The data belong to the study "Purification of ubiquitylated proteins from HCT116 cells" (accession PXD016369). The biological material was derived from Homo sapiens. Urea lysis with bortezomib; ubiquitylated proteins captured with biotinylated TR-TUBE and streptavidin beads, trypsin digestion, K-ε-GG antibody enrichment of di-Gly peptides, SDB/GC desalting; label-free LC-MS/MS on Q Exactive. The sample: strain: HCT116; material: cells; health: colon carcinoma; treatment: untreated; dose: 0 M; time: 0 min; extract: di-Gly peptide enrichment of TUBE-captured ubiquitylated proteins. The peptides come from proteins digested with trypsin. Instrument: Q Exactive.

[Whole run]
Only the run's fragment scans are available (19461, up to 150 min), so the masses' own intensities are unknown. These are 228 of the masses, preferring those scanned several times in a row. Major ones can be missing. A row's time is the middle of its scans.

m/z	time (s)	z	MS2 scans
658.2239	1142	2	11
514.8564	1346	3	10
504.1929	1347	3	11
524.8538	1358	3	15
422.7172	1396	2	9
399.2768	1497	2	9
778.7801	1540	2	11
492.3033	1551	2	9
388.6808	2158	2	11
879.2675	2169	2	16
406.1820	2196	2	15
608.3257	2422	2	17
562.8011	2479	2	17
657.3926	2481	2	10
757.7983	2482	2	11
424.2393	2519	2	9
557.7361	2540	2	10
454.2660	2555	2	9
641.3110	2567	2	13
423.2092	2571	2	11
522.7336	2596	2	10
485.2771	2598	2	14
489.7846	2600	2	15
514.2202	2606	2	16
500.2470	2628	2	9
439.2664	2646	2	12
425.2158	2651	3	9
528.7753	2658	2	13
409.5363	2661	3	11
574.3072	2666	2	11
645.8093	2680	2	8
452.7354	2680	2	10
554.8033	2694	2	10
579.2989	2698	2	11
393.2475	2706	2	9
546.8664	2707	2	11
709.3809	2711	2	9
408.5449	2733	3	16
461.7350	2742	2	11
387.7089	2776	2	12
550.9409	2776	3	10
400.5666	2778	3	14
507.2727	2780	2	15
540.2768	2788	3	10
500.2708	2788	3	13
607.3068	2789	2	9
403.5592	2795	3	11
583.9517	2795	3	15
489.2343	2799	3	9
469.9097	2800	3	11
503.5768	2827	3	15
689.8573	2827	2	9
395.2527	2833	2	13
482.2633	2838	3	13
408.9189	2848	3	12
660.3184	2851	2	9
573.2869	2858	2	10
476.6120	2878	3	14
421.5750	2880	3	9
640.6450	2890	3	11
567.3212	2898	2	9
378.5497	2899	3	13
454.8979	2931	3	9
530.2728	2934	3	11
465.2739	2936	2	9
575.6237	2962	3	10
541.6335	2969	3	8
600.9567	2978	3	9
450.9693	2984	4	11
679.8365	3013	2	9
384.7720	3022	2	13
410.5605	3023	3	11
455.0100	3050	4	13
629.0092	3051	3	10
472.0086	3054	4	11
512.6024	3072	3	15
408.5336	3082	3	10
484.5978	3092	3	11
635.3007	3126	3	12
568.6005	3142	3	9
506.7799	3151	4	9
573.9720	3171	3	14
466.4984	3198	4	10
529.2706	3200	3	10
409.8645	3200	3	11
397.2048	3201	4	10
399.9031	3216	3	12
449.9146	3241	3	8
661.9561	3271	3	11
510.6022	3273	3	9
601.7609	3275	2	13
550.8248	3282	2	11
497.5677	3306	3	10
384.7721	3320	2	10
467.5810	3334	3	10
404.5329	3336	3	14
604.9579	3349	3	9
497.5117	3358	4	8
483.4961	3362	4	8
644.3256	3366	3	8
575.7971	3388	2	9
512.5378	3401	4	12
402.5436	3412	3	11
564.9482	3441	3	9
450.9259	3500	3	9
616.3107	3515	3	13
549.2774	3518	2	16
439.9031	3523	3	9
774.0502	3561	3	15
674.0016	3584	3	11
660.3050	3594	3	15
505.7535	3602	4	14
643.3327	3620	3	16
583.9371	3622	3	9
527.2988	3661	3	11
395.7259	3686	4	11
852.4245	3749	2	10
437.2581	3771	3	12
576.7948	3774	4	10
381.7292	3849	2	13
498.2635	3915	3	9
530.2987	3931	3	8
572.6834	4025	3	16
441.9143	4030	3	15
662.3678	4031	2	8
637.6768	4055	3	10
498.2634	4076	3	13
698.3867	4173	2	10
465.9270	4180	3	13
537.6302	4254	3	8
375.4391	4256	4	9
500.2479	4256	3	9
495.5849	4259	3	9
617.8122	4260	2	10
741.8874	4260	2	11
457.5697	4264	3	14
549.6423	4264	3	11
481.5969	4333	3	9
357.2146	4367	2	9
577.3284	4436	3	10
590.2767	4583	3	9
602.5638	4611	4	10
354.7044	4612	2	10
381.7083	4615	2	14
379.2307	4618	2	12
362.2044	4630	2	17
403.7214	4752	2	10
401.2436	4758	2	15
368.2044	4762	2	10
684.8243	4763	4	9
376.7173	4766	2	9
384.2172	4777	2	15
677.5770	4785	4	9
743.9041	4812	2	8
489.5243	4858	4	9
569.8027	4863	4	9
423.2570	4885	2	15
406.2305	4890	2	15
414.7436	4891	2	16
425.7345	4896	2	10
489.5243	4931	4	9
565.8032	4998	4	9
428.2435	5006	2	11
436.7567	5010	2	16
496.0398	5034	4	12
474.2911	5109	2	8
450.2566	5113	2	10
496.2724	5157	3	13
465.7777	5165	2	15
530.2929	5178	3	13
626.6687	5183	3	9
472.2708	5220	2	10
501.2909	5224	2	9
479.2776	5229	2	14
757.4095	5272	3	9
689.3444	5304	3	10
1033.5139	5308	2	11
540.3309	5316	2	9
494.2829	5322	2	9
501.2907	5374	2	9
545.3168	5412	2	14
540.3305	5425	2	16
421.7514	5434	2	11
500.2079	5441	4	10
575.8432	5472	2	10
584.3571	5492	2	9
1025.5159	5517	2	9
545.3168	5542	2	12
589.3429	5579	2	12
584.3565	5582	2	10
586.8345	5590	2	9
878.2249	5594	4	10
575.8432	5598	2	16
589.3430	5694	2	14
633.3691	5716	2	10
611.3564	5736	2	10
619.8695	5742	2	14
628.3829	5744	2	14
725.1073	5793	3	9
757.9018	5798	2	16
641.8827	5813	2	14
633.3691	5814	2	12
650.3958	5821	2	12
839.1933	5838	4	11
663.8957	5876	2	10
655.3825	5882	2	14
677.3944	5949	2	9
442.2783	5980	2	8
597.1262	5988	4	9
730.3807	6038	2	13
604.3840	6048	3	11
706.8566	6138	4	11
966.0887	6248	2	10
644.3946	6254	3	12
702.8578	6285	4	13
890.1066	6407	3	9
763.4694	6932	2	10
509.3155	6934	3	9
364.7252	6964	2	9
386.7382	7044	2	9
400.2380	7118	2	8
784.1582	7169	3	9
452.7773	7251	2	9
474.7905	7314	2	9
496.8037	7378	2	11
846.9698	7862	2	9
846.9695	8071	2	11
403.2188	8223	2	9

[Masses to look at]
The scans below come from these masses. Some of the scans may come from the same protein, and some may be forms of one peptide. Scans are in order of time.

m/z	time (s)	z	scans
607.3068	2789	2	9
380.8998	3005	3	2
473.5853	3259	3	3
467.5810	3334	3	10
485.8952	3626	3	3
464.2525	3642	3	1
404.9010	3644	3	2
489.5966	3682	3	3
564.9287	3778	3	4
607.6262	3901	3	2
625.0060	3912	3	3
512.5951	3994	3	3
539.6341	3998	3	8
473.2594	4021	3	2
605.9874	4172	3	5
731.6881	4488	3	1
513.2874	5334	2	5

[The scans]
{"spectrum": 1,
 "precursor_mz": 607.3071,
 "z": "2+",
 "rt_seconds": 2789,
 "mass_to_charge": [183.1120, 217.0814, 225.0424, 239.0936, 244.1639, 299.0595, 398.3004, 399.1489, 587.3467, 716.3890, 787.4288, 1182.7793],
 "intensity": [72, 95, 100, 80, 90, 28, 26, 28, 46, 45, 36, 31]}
Annotation: 183.1120: a2 | 217.0814: int(TD) | 244.1639: y2 | 587.3467: y4 | 716.3890: y5 | 787.4288: y6
Assignment: [-17.0265]-QVTDAETK[+114.0429]PK
Confidence: 90%
Other contenders: none

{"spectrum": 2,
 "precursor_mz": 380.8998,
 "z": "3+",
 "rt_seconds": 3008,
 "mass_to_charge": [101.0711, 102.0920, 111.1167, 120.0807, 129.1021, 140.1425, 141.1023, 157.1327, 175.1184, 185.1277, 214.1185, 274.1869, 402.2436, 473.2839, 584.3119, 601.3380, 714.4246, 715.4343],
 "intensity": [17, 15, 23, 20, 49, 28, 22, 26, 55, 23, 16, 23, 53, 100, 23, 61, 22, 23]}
Annotation: 101.0711: imm(Q) | 157.1327: a2 | 175.1184: y1 | 185.1277: b2 | 274.1869: y2 | 402.2436: y3 | 473.2839: y4 | 584.3119: y5-17 | 601.3380: y5 | 714.4246: y6
Assignment: LAK[+114.0429]LQAQVR
Confidence: 99%
Other contenders: none

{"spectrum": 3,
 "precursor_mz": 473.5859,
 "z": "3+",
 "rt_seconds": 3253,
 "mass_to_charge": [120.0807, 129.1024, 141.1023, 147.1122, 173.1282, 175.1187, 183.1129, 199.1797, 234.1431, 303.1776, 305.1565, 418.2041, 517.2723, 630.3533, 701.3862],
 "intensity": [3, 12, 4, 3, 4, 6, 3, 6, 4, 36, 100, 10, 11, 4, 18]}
Annotation: 173.1282: a2 | 175.1187: y1 | 183.1129: b2-18 | 303.1776: y2 | 418.2041: y3 | 517.2723: y4 | 630.3533: y5 | 701.3862: y6
Assignment: ISAM[+15.9949]GK[+114.0429]ALVDQR
Confidence: 99%
Other contenders: none

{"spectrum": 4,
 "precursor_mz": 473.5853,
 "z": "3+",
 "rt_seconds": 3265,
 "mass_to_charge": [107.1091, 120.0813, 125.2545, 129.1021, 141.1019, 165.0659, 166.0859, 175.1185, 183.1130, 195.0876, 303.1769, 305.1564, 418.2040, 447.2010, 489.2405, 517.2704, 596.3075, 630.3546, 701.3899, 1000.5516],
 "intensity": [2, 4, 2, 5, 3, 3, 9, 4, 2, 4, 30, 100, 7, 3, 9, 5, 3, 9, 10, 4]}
Same precursor as scan 3 and at about the same time. The peaks in common include scan 3's y1, y2, y3, y4, y5 and y6.
Annotation: 175.1185: y1 | 183.1130: b2-18 | 303.1769: y2 | 418.2040: y3 | 447.2010: int(M[+15.9949]GK[+114.0429]) | 517.2704: y4 | 630.3546: y5 | 701.3899: y6 | 1000.5516: y8
Assignment: ISAM[+15.9949]GK[+114.0429]ALVDQR
Confidence: 99%
Other contenders: none

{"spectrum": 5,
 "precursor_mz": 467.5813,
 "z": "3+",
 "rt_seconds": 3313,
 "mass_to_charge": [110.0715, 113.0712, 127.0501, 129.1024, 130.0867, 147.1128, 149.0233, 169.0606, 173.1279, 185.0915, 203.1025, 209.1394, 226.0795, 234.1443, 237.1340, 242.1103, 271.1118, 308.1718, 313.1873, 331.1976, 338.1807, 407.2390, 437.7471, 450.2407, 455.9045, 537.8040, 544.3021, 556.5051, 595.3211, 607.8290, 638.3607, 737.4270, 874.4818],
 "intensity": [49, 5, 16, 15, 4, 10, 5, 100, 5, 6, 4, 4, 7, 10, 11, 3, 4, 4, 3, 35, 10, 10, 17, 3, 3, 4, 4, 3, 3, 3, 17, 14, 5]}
Annotation: no ion series assigned
Assignment: none found

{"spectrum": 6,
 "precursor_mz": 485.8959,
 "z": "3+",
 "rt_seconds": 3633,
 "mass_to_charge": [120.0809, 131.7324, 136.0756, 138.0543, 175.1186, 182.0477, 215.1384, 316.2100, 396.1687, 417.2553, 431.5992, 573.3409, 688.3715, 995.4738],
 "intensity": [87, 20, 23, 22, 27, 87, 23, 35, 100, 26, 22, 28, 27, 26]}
Annotation: 120.0809: imm(F) | 175.1186: y1 | 215.1384: a2 | 417.2553: y2 | 573.3409: y4 | 688.3715: y5 | 995.4738: y7
Assignment: LEAM[+15.9949]C[+57.0215]FDGVK[+114.0429]R
Confidence: 99%
Other contenders: none

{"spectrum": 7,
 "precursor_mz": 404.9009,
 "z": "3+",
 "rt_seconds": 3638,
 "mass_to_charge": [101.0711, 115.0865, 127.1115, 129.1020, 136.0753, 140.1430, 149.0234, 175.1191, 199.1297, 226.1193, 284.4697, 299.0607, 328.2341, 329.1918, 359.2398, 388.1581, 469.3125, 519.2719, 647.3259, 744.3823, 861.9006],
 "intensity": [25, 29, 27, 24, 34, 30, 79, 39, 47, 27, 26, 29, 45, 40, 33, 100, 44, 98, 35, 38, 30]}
Annotation: 101.0711: imm(Q) | 175.1191: y1 | 328.2341: a2 | 359.2398: y3 | 469.3125: b3 | 519.2719: y4 | 647.3259: y5 | 744.3823: y6
Assignment: K[+114.0429]IIPQC[+57.0215]IAR
Confidence: 99%
Other contenders: none

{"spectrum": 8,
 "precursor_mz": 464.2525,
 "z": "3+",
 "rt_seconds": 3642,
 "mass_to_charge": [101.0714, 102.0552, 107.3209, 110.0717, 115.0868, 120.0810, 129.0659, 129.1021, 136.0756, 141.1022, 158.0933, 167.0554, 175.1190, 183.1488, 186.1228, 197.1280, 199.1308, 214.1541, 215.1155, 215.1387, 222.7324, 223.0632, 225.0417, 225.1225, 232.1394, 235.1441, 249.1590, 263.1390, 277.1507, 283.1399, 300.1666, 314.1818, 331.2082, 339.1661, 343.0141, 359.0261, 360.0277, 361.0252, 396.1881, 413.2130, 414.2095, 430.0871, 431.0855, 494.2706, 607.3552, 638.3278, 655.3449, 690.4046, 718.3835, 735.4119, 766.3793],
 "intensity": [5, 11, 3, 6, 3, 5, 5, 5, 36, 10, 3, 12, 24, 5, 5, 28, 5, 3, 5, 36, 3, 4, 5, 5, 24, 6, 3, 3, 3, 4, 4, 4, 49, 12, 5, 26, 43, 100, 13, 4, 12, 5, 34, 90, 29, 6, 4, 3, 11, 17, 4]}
Annotation: 101.0714: imm(Q) | 102.0552: a1 | 136.0756: imm(Y) | 158.0933: y1-17 | 175.1190: y1 | 215.1155: y2-17 | 215.1387: a2 | 225.1225: b2-18 | 232.1394: y2 | 235.1441: int(YV-28) | 263.1390: int(YV) | 300.1666: int(GK[+114.0429]) | 314.1818: y3-17 | 331.2082: y3 | 339.1661: b3-18 | 396.1881: b4-18 | 414.2095: int(NGK[+114.0429]) | 494.2706: y4 | 607.3552: y5 | 638.3278: b5-18 | 718.3835: y6-17 | 735.4119: y6 | 766.3793: b6-18
Assignment: ELNGK[+114.0429]QIYVGR
Confidence: 98%
Other contenders: none

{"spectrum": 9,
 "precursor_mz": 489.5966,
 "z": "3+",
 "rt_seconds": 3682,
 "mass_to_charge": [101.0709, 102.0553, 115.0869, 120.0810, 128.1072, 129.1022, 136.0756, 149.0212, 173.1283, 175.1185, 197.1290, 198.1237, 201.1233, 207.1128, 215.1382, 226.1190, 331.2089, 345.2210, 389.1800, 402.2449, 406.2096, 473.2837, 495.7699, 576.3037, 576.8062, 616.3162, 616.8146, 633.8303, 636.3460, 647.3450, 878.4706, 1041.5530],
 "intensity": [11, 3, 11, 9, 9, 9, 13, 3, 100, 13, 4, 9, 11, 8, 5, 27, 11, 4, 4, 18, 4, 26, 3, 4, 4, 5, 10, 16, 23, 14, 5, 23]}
Annotation: 101.0709: imm(Q) | 136.0756: imm(Y) | 173.1283: a2 | 175.1185: y1 | 197.1290: int(VP) | 198.1237: int(PQ-28) | 201.1233: b2 | 226.1190: int(PQ) | 331.2089: y3 | 389.1800: int(PQY) | 402.2449: y4 | 406.2096: int(YK[+114.0429]) | 473.2837: y5 | 633.8303: y10(2+) | 636.3460: y6 | 1041.5530: y8
Assignment: TVPQYK[+114.0429]YAAGVR
Confidence: 99%
Other contenders: none

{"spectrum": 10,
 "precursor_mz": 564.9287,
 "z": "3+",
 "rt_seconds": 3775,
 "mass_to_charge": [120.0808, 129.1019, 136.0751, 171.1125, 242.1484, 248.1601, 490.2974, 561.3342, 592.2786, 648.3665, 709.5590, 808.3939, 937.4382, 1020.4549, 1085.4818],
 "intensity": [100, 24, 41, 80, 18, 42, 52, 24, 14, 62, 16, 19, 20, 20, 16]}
Annotation: 120.0808: imm(F) | 129.1019: y1-18 | 136.0751: imm(Y) | 171.1125: b2 | 242.1484: b3 | 248.1601: y2 | 490.2974: y3 | 561.3342: y4 | 648.3665: y5 | 808.3939: y6 | 937.4382: y7
Assignment: IGAFGYM[+15.9949]EC[+57.0215]SAK[+114.0429]TK
Confidence: 99%
Other contenders: none

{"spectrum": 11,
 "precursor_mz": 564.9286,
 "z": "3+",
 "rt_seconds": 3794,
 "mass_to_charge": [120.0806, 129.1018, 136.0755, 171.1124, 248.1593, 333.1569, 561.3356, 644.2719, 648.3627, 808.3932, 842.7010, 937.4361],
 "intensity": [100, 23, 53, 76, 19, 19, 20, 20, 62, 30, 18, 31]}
The same precursor as scan 10 and at about the same time. Recurring here: that scan's b2, y2, y4, y5, y6 and y7.
Annotation: 120.0806: imm(F) | 129.1018: y1-18 | 136.0755: imm(Y) | 171.1124: b2 | 248.1593: y2 | 333.1569: int(GAFG) | 561.3356: y4 | 644.2719: y10-17(2+) | 648.3627: y5 | 808.3932: y6 | 937.4361: y7
Assignment: IGAFGYM[+15.9949]EC[+57.0215]SAK[+114.0429]TK
Confidence: 90%
Other contenders: none

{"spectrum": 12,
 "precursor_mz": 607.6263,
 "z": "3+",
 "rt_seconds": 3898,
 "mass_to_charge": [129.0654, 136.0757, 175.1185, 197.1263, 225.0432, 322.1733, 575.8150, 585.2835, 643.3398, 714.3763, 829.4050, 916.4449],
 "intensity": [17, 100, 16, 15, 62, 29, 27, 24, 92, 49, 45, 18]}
Annotation: 136.0757: imm(Y) | 175.1185: y1 | 322.1733: y5(2+) | 643.3398: y5 | 714.3763: y6 | 829.4050: y7
Assignment: ELK[+114.0429]EQYSDAPEEIR
Confidence: 90%
Other contenders: none

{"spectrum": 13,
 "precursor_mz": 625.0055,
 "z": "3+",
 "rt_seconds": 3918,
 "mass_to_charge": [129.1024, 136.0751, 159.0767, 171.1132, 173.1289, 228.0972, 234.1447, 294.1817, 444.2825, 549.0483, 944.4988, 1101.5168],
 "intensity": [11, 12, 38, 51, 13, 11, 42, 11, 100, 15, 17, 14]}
Annotation: 129.1024: y1-18 | 159.0767: int(TG) | 171.1132: b2 | 234.1447: y2 | 444.2825: y4 | 944.4988: y9
Assignment: LGSTVATGK[+114.0429]NGDTLPLSK
Confidence: 60%
Other contenders: none

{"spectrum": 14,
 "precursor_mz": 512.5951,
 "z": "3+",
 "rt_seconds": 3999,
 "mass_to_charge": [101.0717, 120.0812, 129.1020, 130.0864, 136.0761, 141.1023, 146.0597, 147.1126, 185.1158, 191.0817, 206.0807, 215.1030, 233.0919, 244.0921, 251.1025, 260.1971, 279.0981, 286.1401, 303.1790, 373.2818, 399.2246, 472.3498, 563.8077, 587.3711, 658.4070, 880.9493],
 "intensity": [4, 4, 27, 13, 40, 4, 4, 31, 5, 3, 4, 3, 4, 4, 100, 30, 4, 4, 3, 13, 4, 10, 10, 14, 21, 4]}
Annotation: 101.0717: imm(Q) | 129.1020: y1-18 | 130.0864: y1-17 | 136.0761: imm(Y) | 147.1126: y1 | 215.1030: int(DV) | 244.0921: int(QD) | 251.1025: a2 | 260.1971: y2 | 279.0981: b2 | 286.1401: int(ADV) | 373.2818: y3 | 399.2246: int(ADVI) | 472.3498: y4 | 587.3711: y5
Assignment: DYQDNK[+114.0429]ADVILK
Confidence: 99%
Other contenders: none

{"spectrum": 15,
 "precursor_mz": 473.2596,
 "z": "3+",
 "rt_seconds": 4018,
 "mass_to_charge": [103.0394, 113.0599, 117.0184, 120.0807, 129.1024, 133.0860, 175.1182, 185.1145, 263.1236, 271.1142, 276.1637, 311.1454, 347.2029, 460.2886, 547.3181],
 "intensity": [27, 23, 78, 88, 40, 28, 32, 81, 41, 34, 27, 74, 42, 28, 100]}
Annotation: 175.1182: y1 | 276.1637: y2 | 347.2029: y3 | 460.2886: y4 | 547.3181: y5
Assignment: ESILADK[+114.0429]SLATR
Confidence: 90%
Other contenders: none

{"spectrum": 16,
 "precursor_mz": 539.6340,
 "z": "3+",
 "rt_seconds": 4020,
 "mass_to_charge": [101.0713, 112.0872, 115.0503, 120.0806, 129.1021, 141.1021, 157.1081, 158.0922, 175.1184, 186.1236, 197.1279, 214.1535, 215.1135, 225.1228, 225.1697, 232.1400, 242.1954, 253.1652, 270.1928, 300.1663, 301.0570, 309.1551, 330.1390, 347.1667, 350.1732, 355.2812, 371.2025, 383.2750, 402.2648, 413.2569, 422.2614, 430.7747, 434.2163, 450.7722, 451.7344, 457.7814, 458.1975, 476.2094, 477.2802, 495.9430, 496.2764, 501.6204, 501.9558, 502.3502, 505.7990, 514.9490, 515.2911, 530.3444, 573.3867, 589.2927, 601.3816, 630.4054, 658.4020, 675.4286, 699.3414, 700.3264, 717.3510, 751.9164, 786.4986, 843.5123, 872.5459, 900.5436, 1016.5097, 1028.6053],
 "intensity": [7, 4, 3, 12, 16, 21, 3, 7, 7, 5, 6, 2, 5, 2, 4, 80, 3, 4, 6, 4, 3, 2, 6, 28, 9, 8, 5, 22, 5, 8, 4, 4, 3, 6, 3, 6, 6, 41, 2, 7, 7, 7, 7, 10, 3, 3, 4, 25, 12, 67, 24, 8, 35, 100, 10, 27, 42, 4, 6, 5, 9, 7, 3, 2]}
Annotation: 101.0713: a1 | 112.0872: imm(R-17) | 120.0806: imm(F) | 157.1081: y1-18 | 158.0922: y1-17 | 175.1184: y1 | 214.1535: a2 | 225.1228: b2-17 | 350.1732: y6-18(2+) | 371.2025: b3-18 | 450.7722: b7(2+) | 515.2911: b8(2+) | 699.3414: y6-18 | 700.3264: y6-17 | 717.3510: y6 | 786.4986: b6 | 872.5459: a7 | 900.5436: b7
Assignment: QLFRKLNEQSPTR
Confidence: 45%
Other contenders: none

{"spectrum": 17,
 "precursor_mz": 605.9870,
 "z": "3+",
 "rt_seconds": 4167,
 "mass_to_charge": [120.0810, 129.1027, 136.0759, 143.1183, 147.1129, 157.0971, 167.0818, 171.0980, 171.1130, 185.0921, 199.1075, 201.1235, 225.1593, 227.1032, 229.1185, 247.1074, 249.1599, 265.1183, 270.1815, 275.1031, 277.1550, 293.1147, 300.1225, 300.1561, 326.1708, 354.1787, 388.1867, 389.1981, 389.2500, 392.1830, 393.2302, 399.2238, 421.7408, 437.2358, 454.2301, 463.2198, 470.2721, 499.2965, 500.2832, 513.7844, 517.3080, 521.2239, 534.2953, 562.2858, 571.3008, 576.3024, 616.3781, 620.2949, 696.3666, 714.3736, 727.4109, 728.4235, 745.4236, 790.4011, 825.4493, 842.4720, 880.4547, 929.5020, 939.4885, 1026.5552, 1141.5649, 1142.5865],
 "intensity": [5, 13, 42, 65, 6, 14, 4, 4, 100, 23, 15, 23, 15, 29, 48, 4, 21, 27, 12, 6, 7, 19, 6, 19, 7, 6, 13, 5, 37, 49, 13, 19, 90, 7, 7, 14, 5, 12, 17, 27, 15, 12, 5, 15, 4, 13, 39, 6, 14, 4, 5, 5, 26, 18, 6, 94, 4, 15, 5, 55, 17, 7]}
Annotation: 129.1027: y1-18 | 136.0759: imm(Y) | 143.1183: a2 | 147.1129: y1 | 157.0971: int(PS-28) | 167.0818: int(PS-18) | 171.1130: b2 | 185.0921: int(PS) | 199.1075: int(PE-28) | 201.1235: int(VE-28) | 227.1032: int(PE) | 229.1185: int(VE) | 249.1599: int(YL-28) | 265.1183: int(EY-28) | 270.1815: b3 | 275.1031: int(EY-18) | 277.1550: int(YL) | 293.1147: int(EY) | 300.1561: int(AVE) | 326.1708: int(LDP) | 389.2500: y2 | 392.1830: int(VEY) | 399.2238: b4 | 421.7408: y6(2+) | 454.2301: int(PEVQ) | 463.2198: int(AVEY) | 470.2721: int(VQK[+114.0429]) | 499.2965: y3-18 | 500.2832: y3-17 | 513.7844: y8(2+) | 517.3080: y3 | 521.2239: int(EYLD) | 534.2953: a5 | 562.2858: b5 | 571.3008: y9(2+) | 616.3781: y4 | 696.3666: int(PEVQK[+114.0429]) | 727.4109: y5-18 | 745.4236: y5 | 790.4011: b7 | 825.4493: y6-17 | 842.4720: y6 | 929.5020: y7 | 1026.5552: y8 | 1141.5649: y9
Assignment: VAVEYLDPSPEVQK[+114.0429]K
Confidence: 99%
Other contenders: none

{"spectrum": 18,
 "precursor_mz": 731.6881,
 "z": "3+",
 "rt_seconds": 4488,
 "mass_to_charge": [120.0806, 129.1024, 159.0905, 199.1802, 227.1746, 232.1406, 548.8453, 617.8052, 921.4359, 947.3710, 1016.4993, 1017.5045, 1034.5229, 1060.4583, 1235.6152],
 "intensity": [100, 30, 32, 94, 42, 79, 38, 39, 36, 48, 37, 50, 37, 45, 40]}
Annotation: 129.1024: y1-18 | 159.0905: imm(W) | 921.4359: y7 | 947.3710: b8 | 1016.4993: y8-18 | 1017.5045: y8-17 | 1034.5229: y8 | 1060.4583: b9
Assignment: WKDSDEADLVLAK[+114.0429]EANM[+15.9949]K
Confidence: 60%
Other contenders: none

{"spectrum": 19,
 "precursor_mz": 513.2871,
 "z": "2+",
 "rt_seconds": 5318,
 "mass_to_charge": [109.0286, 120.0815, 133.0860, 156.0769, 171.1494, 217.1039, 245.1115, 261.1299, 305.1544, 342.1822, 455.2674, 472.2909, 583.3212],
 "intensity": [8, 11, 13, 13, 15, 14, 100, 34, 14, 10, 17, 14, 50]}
Annotation: 261.1299: b2 | 342.1822: y3-17 | 455.2674: y4-17 | 472.2909: y4
Assignment: M[+15.9949]LRHLPSR
Confidence: 55%
Other contenders: none

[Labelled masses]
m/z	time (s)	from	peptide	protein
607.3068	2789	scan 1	[-17.0265]-QVTDAETK[+114.0429]PK	BUB3
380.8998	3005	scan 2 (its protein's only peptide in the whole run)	LAK[+114.0429]LQAQVR	BTF3 (or a close relative) (rests on one peptide)
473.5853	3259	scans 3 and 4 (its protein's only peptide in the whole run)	ISAM[+15.9949]GK[+114.0429]ALVDQR	TRAPPC2L (rests on one peptide)
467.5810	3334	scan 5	unlabelled	-
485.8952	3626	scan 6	LEAM[+15.9949]C[+57.0215]FDGVK[+114.0429]R	EIF1AX
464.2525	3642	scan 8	ELNGK[+114.0429]QIYVGR	PABPC1 (or a close relative)
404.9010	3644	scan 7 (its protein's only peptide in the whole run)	K[+114.0429]IIPQC[+57.0215]IAR	RPF1 (rests on one peptide)
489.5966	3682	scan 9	TVPQYK[+114.0429]YAAGVR	PABPC1
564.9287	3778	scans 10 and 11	IGAFGYM[+15.9949]EC[+57.0215]SAK[+114.0429]TK	RHOA
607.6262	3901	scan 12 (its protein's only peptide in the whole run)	ELK[+114.0429]EQYSDAPEEIR	NGDN (rests on one peptide)
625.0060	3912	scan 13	LGSTVATGK[+114.0429]NGDTLPLSK (uncertain)	UTP4, if the peptide is right
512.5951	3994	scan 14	DYQDNK[+114.0429]ADVILK	EIF1AX (or a close relative)
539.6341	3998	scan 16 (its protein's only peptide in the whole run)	QLFRKLNEQSPTR (only a guess)	SEC22B, if the peptide is right (rests on one peptide)
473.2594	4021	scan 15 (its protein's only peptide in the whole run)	ESILADK[+114.0429]SLATR	PSMD10 (rests on one peptide)
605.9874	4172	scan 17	VAVEYLDPSPEVQK[+114.0429]K	BUB3
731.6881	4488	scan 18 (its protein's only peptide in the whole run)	WKDSDEADLVLAK[+114.0429]EANM[+15.9949]K (uncertain)	CBX3, if the peptide is right (rests on one peptide)
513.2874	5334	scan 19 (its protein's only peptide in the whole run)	M[+15.9949]LRHLPSR (uncertain)	GLOD5, if the peptide is right (rests on one peptide)

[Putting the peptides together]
- Scans 1 and 17: 2 peptides of Mitotic checkpoint protein BUB3 (BUB3, O43684). These scans cover residues 203-217 and 315-324 of its 328 residues.
- Scans 6 and 14: 2 peptides of Eukaryotic translation initiation factor 1A, X-chromosomal (EIF1AX, P47813). These scans cover residues 47-57 and 83-94 of its 144 residues. 1 of the peptides could also come from a close relative.
- Scans 8 and 9: 2 peptides of Polyadenylate-binding protein 1 (PABPC1, P11940). These scans cover residues 255-265 and 507-518 of its 636 residues. 1 of the peptides could also come from a close relative.